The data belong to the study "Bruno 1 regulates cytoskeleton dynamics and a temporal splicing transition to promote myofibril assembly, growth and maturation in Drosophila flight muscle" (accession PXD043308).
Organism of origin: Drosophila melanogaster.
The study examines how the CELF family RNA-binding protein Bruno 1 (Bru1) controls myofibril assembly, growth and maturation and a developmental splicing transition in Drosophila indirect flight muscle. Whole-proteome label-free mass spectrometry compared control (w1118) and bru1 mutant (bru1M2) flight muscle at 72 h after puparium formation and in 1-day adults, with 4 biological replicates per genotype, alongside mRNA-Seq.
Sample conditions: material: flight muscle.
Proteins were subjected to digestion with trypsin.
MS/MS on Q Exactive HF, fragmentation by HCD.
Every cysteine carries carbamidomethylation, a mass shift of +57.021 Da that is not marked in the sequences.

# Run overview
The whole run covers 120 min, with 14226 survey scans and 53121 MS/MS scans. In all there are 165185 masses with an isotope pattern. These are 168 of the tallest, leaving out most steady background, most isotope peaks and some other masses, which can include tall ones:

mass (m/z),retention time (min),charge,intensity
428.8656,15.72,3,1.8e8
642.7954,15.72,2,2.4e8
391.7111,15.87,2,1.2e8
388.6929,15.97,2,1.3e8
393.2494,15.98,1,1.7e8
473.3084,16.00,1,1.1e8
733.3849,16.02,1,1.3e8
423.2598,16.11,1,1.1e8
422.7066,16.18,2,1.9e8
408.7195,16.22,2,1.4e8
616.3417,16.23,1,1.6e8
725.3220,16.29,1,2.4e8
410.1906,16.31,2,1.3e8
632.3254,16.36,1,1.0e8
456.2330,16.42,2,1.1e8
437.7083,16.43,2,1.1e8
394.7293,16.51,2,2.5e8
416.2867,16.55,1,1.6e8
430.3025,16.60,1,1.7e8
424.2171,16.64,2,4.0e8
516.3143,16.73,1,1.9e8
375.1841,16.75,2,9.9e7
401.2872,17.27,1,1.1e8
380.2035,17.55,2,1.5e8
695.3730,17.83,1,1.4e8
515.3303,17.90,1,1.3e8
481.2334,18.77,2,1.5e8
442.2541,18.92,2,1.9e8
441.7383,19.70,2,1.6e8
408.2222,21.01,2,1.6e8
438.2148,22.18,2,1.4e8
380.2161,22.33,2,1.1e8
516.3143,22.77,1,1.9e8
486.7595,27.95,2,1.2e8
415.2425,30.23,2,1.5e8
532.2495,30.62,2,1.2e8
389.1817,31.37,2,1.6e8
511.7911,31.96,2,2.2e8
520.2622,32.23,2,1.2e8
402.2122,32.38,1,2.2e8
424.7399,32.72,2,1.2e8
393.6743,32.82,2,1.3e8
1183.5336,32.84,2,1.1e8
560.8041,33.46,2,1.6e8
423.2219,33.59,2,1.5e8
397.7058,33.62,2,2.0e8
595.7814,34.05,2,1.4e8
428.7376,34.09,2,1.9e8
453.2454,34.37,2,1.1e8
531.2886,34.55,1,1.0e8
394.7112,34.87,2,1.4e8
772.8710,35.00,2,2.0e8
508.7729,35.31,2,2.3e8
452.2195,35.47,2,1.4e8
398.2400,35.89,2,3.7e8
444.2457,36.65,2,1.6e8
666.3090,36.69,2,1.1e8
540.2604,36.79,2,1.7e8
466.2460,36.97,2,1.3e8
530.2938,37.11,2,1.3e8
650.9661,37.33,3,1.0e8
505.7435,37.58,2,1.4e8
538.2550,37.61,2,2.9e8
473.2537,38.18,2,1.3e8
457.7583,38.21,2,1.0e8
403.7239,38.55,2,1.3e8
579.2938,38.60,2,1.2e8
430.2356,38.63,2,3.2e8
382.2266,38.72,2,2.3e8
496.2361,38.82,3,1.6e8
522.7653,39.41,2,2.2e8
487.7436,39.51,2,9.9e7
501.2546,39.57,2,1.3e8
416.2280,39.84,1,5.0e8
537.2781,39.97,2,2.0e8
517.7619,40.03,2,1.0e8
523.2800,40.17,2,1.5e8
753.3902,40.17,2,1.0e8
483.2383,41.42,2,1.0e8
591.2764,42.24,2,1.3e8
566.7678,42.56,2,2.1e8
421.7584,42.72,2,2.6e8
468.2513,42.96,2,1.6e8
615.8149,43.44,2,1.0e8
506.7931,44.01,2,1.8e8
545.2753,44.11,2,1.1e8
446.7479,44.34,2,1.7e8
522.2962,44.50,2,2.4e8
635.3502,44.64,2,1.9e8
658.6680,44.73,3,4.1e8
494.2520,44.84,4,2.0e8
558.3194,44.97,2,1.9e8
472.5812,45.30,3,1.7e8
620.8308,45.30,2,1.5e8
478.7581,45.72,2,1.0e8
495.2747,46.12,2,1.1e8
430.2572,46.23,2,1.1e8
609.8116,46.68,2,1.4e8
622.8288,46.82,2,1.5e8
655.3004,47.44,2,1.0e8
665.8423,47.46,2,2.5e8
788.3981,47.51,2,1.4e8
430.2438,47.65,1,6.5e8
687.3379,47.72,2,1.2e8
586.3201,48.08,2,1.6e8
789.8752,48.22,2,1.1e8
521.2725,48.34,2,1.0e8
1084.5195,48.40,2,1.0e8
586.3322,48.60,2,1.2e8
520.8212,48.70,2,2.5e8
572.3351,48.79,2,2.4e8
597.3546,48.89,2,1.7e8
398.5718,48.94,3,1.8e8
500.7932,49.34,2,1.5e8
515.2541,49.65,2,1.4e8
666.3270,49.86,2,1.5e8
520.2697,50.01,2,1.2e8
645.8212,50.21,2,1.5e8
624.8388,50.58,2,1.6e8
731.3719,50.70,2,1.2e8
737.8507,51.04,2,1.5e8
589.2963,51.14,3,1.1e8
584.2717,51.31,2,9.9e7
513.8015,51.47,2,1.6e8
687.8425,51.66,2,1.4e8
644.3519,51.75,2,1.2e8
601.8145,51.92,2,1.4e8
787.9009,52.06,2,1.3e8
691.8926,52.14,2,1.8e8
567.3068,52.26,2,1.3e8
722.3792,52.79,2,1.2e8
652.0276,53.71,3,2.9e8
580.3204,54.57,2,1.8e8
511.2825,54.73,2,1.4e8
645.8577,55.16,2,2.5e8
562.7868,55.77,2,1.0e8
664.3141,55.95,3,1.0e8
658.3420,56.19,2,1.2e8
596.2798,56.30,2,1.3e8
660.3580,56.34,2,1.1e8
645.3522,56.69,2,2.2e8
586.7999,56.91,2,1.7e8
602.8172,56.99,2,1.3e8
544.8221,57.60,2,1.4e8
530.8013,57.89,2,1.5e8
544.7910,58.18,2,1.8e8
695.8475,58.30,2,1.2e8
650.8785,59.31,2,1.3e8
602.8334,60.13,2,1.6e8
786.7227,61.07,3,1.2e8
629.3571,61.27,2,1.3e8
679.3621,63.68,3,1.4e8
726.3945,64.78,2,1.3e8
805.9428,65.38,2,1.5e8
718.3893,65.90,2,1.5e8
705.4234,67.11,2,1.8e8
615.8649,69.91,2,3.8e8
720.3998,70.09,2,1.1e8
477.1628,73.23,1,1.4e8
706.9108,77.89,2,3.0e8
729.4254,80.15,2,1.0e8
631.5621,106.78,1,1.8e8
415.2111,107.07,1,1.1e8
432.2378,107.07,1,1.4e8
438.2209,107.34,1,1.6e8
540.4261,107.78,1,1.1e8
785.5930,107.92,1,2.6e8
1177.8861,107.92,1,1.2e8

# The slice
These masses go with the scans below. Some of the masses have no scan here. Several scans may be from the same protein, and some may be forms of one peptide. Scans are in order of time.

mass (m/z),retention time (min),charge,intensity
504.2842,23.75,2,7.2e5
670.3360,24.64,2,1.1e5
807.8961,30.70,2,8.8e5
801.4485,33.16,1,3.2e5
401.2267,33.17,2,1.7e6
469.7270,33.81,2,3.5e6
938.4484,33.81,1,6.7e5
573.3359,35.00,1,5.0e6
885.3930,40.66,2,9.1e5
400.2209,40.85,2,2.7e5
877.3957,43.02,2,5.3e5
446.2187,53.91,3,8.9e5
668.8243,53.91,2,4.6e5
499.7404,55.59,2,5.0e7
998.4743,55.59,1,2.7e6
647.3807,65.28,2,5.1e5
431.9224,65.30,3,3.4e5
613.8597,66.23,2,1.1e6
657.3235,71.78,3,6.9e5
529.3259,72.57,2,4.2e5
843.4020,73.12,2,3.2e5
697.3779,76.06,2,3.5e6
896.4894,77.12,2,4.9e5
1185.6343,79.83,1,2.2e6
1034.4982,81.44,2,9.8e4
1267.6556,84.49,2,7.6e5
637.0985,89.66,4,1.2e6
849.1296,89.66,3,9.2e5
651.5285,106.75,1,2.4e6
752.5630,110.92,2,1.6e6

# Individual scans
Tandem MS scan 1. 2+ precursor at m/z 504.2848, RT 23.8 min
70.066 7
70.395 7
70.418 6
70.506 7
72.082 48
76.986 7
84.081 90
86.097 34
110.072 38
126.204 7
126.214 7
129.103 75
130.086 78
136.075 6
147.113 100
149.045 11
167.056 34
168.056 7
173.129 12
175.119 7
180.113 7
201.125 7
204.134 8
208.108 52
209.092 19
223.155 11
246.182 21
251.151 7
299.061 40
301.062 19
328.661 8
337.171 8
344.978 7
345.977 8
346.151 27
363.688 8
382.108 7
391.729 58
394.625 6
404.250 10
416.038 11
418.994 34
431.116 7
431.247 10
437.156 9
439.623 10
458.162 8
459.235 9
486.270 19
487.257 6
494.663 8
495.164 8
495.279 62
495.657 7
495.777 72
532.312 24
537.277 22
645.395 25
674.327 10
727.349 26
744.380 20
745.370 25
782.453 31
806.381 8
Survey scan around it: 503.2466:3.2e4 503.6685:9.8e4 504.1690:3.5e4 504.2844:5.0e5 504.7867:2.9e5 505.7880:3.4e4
Marked peaks: 147.113 y1 | 246.182 y2 | 404.250 y4 | 532.312 y5 | 645.395 y6 | 782.453 y7 | 391.729 y7²⁺ | 129.103 y1-H2O | 130.086 y1-NH3 | 431.247 y8-H2O²⁺ | 208.108 b2-H2O | 209.092 b2-NH3 | 346.151 b3-NH3 | 459.235 b4-NH3 | 674.327 b6-NH3 | 337.171 b6-H2O²⁺ | 744.380 b7-H2O | 745.370 b7-NH3 | 495.279 parent-H2O²⁺ | 495.777 parent-NH3²⁺ | 223.155 internal HI-CO | 251.151 internal HI | 70.066 imm(P) | 72.082 imm(V) | 84.081 imm(K-NH3) | 86.097 imm(L/I) | 110.072 imm(H)
ID: QPHIQSAVK (confident)

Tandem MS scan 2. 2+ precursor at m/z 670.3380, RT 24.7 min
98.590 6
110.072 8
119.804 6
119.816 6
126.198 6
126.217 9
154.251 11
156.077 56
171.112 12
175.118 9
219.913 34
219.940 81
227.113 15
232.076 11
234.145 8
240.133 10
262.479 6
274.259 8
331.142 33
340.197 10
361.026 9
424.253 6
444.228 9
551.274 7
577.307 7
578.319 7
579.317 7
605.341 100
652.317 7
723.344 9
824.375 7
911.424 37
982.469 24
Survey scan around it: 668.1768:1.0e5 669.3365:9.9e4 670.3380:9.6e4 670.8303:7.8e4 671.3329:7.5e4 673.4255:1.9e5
Marked peaks: none
ID: none found

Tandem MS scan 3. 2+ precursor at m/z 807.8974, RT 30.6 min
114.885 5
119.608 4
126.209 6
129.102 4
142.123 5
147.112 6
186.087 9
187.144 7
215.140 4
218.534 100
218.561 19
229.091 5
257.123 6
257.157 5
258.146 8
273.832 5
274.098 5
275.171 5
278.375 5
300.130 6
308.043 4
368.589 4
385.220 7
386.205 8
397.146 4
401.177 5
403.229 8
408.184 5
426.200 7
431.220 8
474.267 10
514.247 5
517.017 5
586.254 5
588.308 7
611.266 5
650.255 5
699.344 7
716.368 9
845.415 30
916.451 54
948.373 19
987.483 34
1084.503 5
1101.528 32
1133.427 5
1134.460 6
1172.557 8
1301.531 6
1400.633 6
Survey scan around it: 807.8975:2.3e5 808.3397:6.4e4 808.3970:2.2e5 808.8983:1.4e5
Marked peaks: 147.112 y1 | 275.171 y2 | 403.229 y3 | 474.267 y4 | 588.308 y5 | 716.368 y6 | 845.415 y7 | 916.451 y8 | 987.483 y9 | 1101.528 y10 | 1172.557 y11 | 1400.633 y14 | 215.140 b2 | 699.344 b8 | 129.102 y1-H2O | 258.146 y2-NH3 | 385.220 y3-H2O | 386.205 y3-NH3 | 1084.503 y10-NH3 | 426.200 b5-NH3 | 187.144 a2 | 186.087 internal NA | 229.091 internal GGN | 257.123 internal QQ | 300.130 internal NAN
ID: LTGGNANAAEQNAQQK (confident)

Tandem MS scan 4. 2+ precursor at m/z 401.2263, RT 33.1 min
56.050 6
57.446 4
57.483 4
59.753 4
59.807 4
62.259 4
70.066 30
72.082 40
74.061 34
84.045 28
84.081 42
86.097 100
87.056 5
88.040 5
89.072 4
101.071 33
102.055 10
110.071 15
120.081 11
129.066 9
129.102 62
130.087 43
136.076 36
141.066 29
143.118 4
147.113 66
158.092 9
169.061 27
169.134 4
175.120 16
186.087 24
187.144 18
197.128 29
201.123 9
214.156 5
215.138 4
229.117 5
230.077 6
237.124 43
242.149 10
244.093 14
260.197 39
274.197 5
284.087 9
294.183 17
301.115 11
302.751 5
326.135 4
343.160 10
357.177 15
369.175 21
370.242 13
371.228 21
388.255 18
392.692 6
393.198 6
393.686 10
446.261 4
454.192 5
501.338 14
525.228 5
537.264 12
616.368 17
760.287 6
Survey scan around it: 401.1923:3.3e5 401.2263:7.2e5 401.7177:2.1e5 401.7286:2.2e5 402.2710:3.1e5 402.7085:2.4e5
Marked peaks: 147.113 y1 | 260.197 y2 | 388.255 y3 | 501.338 y4 | 616.368 y5 | 186.087 b2 | 301.115 b3 | 129.102 y1-H2O | 130.087 y1-NH3 | 370.242 y3-H2O | 371.228 y3-NH3 | 169.061 b2-NH3 | 284.087 b3-NH3 | 525.228 b5-NH3 | 158.092 a2 | 343.160 internal NDL | 357.177 internal DLQ | 84.045 imm(Q-NH3) | 84.081 imm(K-NH3) | 86.097 imm(L/I) | 87.056 imm(N) | 88.040 imm(D) | 101.071 imm(Q)
ID: ANDLQLK (confident)

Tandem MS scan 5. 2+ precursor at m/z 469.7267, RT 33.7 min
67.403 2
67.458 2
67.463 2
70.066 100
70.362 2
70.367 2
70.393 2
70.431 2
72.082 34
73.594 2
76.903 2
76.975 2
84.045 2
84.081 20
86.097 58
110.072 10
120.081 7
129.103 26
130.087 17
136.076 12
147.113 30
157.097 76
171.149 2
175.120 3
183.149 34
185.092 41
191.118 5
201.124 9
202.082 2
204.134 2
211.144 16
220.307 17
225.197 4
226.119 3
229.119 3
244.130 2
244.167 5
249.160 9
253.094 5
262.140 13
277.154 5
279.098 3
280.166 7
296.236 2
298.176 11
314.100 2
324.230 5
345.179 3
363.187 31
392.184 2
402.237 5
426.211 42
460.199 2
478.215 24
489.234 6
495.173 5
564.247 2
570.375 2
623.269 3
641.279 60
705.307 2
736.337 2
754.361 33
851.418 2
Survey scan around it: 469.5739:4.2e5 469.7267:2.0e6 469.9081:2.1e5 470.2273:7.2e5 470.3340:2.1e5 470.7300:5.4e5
Marked peaks: 147.113 y1 | 262.140 y2 | 363.187 y3 | 478.215 y4 | 641.279 y5 | 754.361 y6 | 851.418 y7 | 426.211 y7²⁺ | 185.092 b2 | 298.176 b3 | 129.103 y1-H2O | 130.087 y1-NH3 | 244.130 y2-H2O | 345.179 y3-H2O | 460.199 y4-H2O | 623.269 y5-H2O | 280.166 b3-H2O | 157.097 a2 | 183.149 internal PL-CO | 211.144 internal PL | 249.160 internal LY-CO | 277.154 internal LY | 279.098 internal YD | 392.184 internal LYD | 489.234 internal PLYD | 495.173 internal YDTD | 705.307 internal PLYDTD | 70.066 imm(P) | 84.081 imm(K-NH3) | 86.097 imm(L/I) | 136.076 imm(Y)
ID: SPLYDTDK (confident)

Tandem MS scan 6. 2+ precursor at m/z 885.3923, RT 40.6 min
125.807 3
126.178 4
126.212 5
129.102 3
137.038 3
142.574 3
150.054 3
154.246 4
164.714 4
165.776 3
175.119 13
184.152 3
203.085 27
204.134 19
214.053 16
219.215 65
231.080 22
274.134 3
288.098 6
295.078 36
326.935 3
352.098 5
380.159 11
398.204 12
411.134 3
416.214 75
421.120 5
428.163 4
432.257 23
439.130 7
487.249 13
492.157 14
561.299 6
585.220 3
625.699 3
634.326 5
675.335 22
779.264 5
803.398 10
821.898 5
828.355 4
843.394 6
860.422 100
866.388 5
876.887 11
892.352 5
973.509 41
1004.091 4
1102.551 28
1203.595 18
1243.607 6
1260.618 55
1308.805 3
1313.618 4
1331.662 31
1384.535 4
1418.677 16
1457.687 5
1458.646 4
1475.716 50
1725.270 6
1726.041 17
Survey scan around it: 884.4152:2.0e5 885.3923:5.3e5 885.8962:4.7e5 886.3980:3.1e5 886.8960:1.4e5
Marked peaks: 175.119 y1 | 432.257 y4 | 561.299 y5 | 675.335 y6 | 803.398 y7 | 860.422 y8 | 973.509 y9 | 487.249 y9²⁺ | 1102.551 y10 | 1203.595 y11 | 1260.618 y12 | 1331.662 y13 | 1418.677 y14 | 1475.716 y15 | 295.078 b2 | 352.098 b3 | 439.130 b4 | 843.394 y8-NH3 | 1243.607 y12-NH3 | 1457.687 y15-H2O | 231.080 b2-CH4SO | 288.098 b3-CH4SO | 421.120 b4-H2O | 492.157 b5-H2O | 779.264 b8-H2O | 892.352 b9-H2O | 411.134 a4 | 876.887 parent-NH3²⁺
ID: M[+15.9949]M[+15.9949]GSAGTEIGQNEGSLR (confident)

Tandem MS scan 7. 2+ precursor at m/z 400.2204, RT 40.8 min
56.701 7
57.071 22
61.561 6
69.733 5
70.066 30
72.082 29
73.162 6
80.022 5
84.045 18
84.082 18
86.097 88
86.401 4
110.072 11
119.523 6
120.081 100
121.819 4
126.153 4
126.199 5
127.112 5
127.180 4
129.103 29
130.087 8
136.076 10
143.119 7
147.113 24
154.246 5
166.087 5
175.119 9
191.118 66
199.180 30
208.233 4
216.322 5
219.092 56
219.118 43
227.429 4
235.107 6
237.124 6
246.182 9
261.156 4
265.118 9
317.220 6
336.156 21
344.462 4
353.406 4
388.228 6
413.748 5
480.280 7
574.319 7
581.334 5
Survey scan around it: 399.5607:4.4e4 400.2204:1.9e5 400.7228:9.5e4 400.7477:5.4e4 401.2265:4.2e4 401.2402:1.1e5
Marked peaks: 147.113 y1 | 246.182 y2 | 317.220 y3 | 480.280 y4 | 581.334 y5 | 129.103 y1-H2O | 130.087 y1-NH3 | 191.118 a2 | 336.156 internal TYA | 72.082 imm(V) | 84.082 imm(K-NH3) | 120.081 imm(F) | 136.076 imm(Y)
ID: AFTYAVK (confident)

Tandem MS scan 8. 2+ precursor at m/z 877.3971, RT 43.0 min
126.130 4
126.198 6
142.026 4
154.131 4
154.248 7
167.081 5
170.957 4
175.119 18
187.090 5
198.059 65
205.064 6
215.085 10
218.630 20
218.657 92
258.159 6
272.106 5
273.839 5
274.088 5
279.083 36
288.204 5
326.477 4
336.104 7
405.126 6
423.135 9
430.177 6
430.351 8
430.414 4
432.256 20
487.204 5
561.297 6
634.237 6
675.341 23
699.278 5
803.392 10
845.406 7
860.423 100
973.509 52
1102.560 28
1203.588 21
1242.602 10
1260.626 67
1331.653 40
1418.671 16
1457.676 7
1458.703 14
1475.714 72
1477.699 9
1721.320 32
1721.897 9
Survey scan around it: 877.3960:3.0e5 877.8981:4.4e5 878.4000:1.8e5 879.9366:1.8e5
Compared with scan 6, this peptide measures about 15.99 Da lighter. The peaks in common include scan 6's y8, y9, y10, y11, y12, y13, y14 and y15. Moved by the same mass: scan 6's b2 to 279.083, b3 to 336.104, b4 to 423.135.
Marked peaks: 175.119 y1 | 288.204 y2 | 432.256 y4 | 561.297 y5 | 675.341 y6 | 803.392 y7 | 860.423 y8 | 973.509 y9 | 1102.560 y10 | 1203.588 y11 | 1260.626 y12 | 1331.653 y13 | 1418.671 y14 | 1475.714 y15 | 279.083 b2 | 336.104 b3 | 423.135 b4 | 1242.602 y12-H2O | 1457.676 y15-H2O | 1458.703 y15-NH3 | 215.085 b2-CH4SO | 272.106 b3-CH4SO | 405.126 b4-H2O | 430.177 b5-CH4SO | 634.237 b7-H2O | 205.064 internal M[+15.9949]G
ID: MM[+15.9949]GSAGTEIGQNEGSLR (tentative) or M[+15.9949]MGSAGTEIGQNEGSLR (tentative)
The peaks do not settle the modification site.

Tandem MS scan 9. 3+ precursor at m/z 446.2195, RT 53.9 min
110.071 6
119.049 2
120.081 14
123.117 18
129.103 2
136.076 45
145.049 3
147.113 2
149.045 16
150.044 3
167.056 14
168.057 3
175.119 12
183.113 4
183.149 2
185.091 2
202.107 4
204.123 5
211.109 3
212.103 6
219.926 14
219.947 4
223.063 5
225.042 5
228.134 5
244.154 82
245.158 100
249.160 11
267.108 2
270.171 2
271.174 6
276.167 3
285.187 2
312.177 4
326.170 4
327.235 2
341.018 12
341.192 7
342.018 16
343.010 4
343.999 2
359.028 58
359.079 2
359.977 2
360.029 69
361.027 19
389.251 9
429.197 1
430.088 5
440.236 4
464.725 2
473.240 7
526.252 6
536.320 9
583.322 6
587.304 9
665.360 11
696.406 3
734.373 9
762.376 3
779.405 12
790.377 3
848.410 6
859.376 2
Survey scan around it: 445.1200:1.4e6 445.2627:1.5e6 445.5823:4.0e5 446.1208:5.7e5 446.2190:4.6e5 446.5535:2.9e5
Marked peaks: 175.119 y1 | 312.177 y2 | 440.236 y3 | 587.304 y4 | 734.373 y5 | 848.410 y6 | 473.240 y7²⁺ | 464.725 y7-NH3²⁺ | 249.160 a2 | 110.071 imm(H) | 120.081 imm(F) | 136.076 imm(Y)
ID: YLDPNFFQHR (confident)

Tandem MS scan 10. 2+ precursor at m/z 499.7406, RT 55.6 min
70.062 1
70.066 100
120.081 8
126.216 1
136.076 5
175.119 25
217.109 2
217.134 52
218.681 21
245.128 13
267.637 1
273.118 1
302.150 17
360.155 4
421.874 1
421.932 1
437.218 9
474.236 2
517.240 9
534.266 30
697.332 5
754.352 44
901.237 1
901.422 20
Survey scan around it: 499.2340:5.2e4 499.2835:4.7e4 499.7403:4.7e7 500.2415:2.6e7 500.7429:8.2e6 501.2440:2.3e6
Marked peaks: 175.119 y1 | 437.218 y3 | 534.266 y4 | 267.637 y4²⁺ | 697.332 y5 | 754.352 y6 | 901.422 y7 | 245.128 b2 | 302.150 b3 | 273.118 y2-NH3 | 517.240 y4-NH3 | 217.134 a2 | 360.155 internal PFD | 70.066 imm(P) | 120.081 imm(F) | 136.076 imm(Y)
ID: PFGYPFDR (fairly confident)

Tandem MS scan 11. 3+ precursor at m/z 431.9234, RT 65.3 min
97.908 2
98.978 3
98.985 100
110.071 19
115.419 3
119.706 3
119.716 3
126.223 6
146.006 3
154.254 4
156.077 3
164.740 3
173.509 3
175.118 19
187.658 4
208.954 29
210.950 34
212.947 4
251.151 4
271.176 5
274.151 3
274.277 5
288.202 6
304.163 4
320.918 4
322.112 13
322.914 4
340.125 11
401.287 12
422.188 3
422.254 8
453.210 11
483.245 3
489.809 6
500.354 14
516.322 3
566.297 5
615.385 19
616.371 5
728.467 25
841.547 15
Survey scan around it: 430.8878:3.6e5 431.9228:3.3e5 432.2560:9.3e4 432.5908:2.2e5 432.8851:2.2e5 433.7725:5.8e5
Marked peaks: 175.118 y1 | 288.202 y2 | 401.287 y3 | 500.354 y4 | 615.385 y5 | 728.467 y6 | 841.547 y7 | 489.809 y8²⁺ | 453.210 b4 | 566.297 b5 | 271.176 y2-NH3 | 322.112 internal SDH-H2O | 340.125 internal SDH | 110.071 imm(H)
ID: LSDHLIDVLLR (confident)

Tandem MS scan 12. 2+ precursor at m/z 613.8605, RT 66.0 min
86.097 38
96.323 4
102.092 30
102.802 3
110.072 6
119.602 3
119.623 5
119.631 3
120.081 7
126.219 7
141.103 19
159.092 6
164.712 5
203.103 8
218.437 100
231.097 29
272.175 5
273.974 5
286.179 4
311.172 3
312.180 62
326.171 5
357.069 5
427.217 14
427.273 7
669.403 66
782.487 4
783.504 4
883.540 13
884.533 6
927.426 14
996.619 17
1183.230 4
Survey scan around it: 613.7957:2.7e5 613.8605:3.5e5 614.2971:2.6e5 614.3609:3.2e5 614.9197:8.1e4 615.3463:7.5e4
Marked peaks: 669.403 y6 | 782.487 y7 | 883.540 y8 | 996.619 y9 | 231.097 b2 | 326.171 b3-H2O | 427.217 b4-H2O | 203.103 a2 | 86.097 imm(L/I)
ID: TELTIPNILGR (fairly confident)

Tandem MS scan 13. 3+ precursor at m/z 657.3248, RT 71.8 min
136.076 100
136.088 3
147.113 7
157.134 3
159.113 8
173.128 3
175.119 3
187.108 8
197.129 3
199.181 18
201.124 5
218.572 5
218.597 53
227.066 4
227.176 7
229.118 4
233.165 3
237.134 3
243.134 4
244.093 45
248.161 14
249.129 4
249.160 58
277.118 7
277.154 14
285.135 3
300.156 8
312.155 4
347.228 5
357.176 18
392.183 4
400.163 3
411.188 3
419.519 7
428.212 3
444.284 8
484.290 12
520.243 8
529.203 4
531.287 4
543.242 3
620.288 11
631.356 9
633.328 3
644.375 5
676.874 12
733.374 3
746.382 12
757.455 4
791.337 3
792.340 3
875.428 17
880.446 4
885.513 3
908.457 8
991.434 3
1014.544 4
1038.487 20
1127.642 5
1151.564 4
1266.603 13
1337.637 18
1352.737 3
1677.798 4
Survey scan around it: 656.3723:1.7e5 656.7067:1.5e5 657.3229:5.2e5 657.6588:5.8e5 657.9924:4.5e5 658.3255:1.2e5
Marked peaks: 147.113 y1 | 248.161 y2 | 347.228 y3 | 484.290 y4 | 631.356 y5 | 746.382 y6 | 875.428 y7 | 1038.487 y8 | 1151.564 y9 | 1266.603 y10 | 1337.637 y11 | 277.154 b2 | 392.183 b3 | 520.243 b4 | 633.328 b5 | 249.160 a2 | 173.128 internal VT-CO | 201.124 internal VT | 229.118 internal LD | 237.134 internal HV | 244.093 internal DQ | 285.135 internal FH | 300.156 internal IAD | 357.176 internal LDQ | 400.163 internal DFH | 428.212 internal DQIA | 529.203 internal EDFH | 136.076 imm(Y)
ID: YLDQIADLYEDFHVTK (confident)

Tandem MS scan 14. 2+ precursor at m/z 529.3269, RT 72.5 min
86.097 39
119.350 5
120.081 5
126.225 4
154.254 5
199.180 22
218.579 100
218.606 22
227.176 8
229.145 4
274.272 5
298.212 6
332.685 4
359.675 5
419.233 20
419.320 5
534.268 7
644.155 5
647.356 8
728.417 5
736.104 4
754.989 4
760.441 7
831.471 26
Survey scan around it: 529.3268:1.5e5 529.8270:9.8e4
Marked peaks: 534.268 y4 | 647.356 y5 | 760.441 y6 | 831.471 y7 | 227.176 b2 | 298.212 b3 | 199.180 a2 | 86.097 imm(L/I)
ID: LLALIDMIR (confident)

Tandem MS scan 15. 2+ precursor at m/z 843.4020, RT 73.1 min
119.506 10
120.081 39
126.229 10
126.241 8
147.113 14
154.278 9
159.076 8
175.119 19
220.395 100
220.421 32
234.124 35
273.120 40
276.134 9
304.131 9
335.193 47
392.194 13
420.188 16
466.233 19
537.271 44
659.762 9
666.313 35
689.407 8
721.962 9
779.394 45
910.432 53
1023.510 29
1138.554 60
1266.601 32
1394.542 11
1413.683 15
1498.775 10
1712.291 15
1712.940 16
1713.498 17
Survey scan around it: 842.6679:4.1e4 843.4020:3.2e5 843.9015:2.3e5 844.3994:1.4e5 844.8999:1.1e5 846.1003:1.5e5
Marked peaks: 147.113 y1 | 335.193 y3 | 466.233 y4 | 537.271 y5 | 666.313 y6 | 779.394 y7 | 910.432 y8 | 1023.510 y9 | 1138.554 y10 | 1266.601 y11 | 1413.683 y12 | 159.076 b2 | 273.120 b3 | 420.188 b4 | 392.194 a4 | 276.134 internal FQ | 120.081 imm(F)
ID: ASNFQDLMLEAMSTK (confident)

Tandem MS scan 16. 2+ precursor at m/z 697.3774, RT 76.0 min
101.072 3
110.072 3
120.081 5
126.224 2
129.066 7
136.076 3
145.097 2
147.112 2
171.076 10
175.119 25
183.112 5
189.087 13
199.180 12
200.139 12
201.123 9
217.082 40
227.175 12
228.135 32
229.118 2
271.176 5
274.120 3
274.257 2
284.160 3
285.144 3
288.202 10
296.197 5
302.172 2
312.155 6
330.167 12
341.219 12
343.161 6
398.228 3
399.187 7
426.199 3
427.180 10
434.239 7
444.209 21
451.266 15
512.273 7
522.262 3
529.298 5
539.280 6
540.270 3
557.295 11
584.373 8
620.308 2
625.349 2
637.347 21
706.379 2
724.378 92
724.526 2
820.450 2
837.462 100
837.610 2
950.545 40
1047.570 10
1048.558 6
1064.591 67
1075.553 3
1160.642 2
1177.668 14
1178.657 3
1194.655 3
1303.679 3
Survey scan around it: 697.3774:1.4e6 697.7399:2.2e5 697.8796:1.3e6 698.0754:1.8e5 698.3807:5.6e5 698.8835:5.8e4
Marked peaks: 175.119 y1 | 288.202 y2 | 451.266 y3 | 637.347 y4 | 724.378 y5 | 837.462 y6 | 950.545 y7 | 1064.591 y8 | 1177.668 y9 | 217.082 b2 | 330.167 b3 | 444.209 b4 | 557.295 b5 | 271.176 y2-NH3 | 434.239 y3-NH3 | 1047.570 y8-NH3 | 1160.642 y9-NH3 | 312.155 b3-H2O | 426.199 b4-H2O | 427.180 b4-NH3 | 539.280 b5-H2O | 540.270 b5-NH3 | 189.087 a2 | 302.172 a3 | 529.298 a5 | 183.112 internal LS-H2O | 199.180 internal LL-CO | 200.139 internal IN-CO | 201.123 internal LS | 227.175 internal LL | 228.135 internal IN | 229.118 internal DI | 274.120 internal SW | 341.219 internal INL | 343.161 internal DIN | 136.076 imm(Y)
ID: TDINLLSWYLR (confident)

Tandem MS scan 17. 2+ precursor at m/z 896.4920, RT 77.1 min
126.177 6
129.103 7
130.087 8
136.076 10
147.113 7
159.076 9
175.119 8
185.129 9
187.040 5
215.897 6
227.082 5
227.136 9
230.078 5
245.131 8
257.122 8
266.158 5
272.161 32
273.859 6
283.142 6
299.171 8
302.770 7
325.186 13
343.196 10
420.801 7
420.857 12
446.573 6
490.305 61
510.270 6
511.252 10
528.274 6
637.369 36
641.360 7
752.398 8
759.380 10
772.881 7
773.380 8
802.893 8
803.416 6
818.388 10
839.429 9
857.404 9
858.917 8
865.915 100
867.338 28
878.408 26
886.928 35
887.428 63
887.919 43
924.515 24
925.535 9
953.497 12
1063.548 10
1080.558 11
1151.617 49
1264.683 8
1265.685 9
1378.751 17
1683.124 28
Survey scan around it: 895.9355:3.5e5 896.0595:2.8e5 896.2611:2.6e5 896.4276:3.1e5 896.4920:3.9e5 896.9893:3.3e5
Marked peaks: 147.113 y1 | 490.305 y4 | 637.369 y5 | 752.398 y6 | 839.429 y7 | 1080.558 y9 | 1151.617 y10 | 1264.683 y11 | 1378.751 y12 | 159.076 b2 | 272.161 b3 | 343.196 b4 | 528.274 b6 | 641.360 b7 | 129.103 y1-H2O | 130.087 y1-NH3 | 1063.548 y9-NH3 | 325.186 b4-H2O | 510.270 b6-H2O | 511.252 b6-NH3 | 257.122 internal AAN | 299.171 internal ANL | 1265.685 y11 M+1
ID: SALAANLAQLSDFPFVK (fairly confident)

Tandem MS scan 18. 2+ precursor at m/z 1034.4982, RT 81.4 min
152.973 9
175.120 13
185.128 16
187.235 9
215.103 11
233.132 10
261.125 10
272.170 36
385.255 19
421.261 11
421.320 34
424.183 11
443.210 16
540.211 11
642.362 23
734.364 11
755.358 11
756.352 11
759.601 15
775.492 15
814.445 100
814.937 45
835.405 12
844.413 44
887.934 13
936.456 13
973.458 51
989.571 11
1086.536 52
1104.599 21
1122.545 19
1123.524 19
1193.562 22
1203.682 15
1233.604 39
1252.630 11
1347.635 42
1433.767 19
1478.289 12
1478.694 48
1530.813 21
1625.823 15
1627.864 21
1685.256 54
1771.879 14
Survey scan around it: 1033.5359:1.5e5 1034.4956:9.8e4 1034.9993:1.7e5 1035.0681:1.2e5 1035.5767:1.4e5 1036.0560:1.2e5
Marked peaks: 175.120 y1 | 272.170 y2 | 385.255 y3 | 642.362 y5 | 844.413 y7 | 973.458 y8 | 1086.536 y9 | 1233.604 y10 | 1347.635 y11 | 1478.694 y12 | 215.103 b2 | 443.210 b4
ID: VDLDFMNFLESDQELPR (fairly confident)

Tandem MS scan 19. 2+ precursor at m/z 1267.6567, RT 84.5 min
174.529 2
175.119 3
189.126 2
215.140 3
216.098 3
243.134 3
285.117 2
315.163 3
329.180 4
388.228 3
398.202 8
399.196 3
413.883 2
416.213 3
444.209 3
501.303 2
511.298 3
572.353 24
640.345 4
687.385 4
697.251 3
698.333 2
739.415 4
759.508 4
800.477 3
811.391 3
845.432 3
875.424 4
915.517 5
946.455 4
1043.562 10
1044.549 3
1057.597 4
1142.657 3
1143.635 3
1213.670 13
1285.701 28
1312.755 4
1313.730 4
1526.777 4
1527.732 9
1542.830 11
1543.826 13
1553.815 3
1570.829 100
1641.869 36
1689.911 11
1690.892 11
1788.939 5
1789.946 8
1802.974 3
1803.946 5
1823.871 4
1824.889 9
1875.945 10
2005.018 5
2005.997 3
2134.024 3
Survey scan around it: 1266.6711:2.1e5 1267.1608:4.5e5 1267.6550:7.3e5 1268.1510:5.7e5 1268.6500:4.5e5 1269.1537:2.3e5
Marked peaks: 175.119 y1 | 388.228 y3 | 572.353 y5 | 687.385 y6 | 800.477 y7 | 1057.597 y10 | 1285.701 y12 | 1570.829 y15 | 1641.869 y16 | 1788.939 y17 | 1875.945 y18 | 2005.018 y19 | 215.140 b2 | 329.180 b3 | 416.213 b4 | 1553.815 y15-NH3 | 398.202 b4-H2O | 511.298 b5-H2O | 875.424 b8-NH3 | 946.455 b9-NH3 | 216.098 internal TN | 243.134 internal IE | 444.209 internal NSIE | 1789.946 y17 M+1
ID: LTNSIESFAPSTPMGSLLDALNVR isolated at M+1 (confident)

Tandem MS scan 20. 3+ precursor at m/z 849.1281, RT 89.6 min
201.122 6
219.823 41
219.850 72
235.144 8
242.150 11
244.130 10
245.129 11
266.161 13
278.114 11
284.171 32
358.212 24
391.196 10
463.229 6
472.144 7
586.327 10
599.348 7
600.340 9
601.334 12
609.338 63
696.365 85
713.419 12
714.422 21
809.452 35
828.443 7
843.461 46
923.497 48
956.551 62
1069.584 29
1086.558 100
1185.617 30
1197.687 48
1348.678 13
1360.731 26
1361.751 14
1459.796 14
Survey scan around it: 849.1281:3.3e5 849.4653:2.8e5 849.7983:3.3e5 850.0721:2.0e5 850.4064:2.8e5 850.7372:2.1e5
Marked peaks: 284.171 y2 | 609.338 y5 | 696.365 y6 | 809.452 y7 | 923.497 y8 | 1086.558 y9 | 1185.617 y10 | 1348.678 y11 | 244.130 b2 | 601.334 b5 | 714.422 b6 | 843.461 b7 | 956.551 b8 | 1197.687 b10 | 599.348 b10²⁺ | 1360.731 b11 | 1459.796 b12 | 266.161 y2-H2O | 201.122 internal IS | 242.150 internal LQ | 245.129 internal PF | 278.114 internal YN | 358.212 internal PFI | 391.196 internal QYV | 463.229 internal PEVH | 600.340 internal PFILE | 713.419 internal PFILEI
ID: KDPFILEILQYVYNISPEVHK (confident)

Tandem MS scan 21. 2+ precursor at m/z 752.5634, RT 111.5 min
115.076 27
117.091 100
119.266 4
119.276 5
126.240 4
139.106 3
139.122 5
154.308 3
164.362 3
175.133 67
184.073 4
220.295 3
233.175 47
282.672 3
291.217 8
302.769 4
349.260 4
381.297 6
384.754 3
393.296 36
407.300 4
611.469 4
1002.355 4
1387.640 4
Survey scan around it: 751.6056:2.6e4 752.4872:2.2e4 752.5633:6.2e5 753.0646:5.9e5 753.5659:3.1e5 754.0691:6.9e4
Marked peaks: none
ID: no confident match

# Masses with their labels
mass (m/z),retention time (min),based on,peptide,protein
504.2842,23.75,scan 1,QPHIQSAVK,RE40412p (Q8SYQ8)
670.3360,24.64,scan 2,not assigned,-
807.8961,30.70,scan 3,LTGGNANAAEQNAQQK,Jwa
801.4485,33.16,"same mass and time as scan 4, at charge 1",ANDLQLK,CG7639
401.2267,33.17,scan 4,ANDLQLK,CG7639
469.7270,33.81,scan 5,SPLYDTDK,Isoform E of Uncharacterized protein CG45076 (C0HK92-2)
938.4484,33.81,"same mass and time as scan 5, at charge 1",SPLYDTDK,Isoform E of Uncharacterized protein CG45076 (C0HK92-2)
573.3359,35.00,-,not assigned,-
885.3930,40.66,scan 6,M[+15.9949]M[+15.9949]GSAGTEIGQNEGSLR,CG7639
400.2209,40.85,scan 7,AFTYAVK,TM9SF3
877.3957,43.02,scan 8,MM[+15.9949]GSAGTEIGQNEGSLR (site uncertain),CG7639
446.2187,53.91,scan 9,YLDPNFFQHR,TM9SF3
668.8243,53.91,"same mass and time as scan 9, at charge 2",YLDPNFFQHR,TM9SF3
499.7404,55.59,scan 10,PFGYPFDR,Lsp1gamma (or a close relative)
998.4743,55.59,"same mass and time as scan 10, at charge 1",PFGYPFDR,Lsp1gamma (or a close relative)
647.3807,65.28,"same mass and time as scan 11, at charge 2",LSDHLIDVLLR,Alg-2
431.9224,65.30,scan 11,LSDHLIDVLLR,Alg-2
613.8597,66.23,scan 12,TELTIPNILGR,CG7639
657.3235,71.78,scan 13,YLDQIADLYEDFHVTK,CG1598
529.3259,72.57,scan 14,LLALIDMIR,Nsf2
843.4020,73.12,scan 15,ASNFQDLMLEAMSTK,CG7639
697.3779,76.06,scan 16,TDINLLSWYLR,Isoform E of Uncharacterized protein CG45076 (C0HK92-2)
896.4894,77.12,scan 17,SALAANLAQLSDFPFVK,Nsf2
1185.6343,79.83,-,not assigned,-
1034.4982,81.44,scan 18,VDLDFMNFLESDQELPR,Snx1
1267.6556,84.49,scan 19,LTNSIESFAPSTPMGSLLDALNVR isolated at M+1,Jwa
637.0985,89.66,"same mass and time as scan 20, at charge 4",KDPFILEILQYVYNISPEVHK,Vha13
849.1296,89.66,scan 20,KDPFILEILQYVYNISPEVHK,Vha13
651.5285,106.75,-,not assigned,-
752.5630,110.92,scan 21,not assigned,-

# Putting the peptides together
- Scans 3 and 19: 2 peptides of PRA1 family protein (Jwa, Q9VJ59). These scans cover residues 113-128 and 178-201 of its 207 residues.
- Scans 4, 6, 8, 12 and 15: 4 peptides of SAM50-like protein CG7639 (CG7639, Q9V784). These scans cover residues 51-65, 106-133 and 148-154 of its 443 residues.
- Scans 5 and 16: 2 peptides of Isoform E of Uncharacterized protein CG45076 (CG45076, C0HK92-2). These scans cover residues 299-306 and 309-319 of its 343 residues.
- Scans 7 and 9: 2 peptides of Transmembrane 9 superfamily member (TM9SF3, Q9VRN1). These scans cover residues 122-128 and 214-223 of its 592 residues.
- Scans 14 and 17: 2 peptides of Vesicle-fusing ATPase 2 (Nsf2, P54351). These scans cover residues 555-571 and 715-723 of its 752 residues.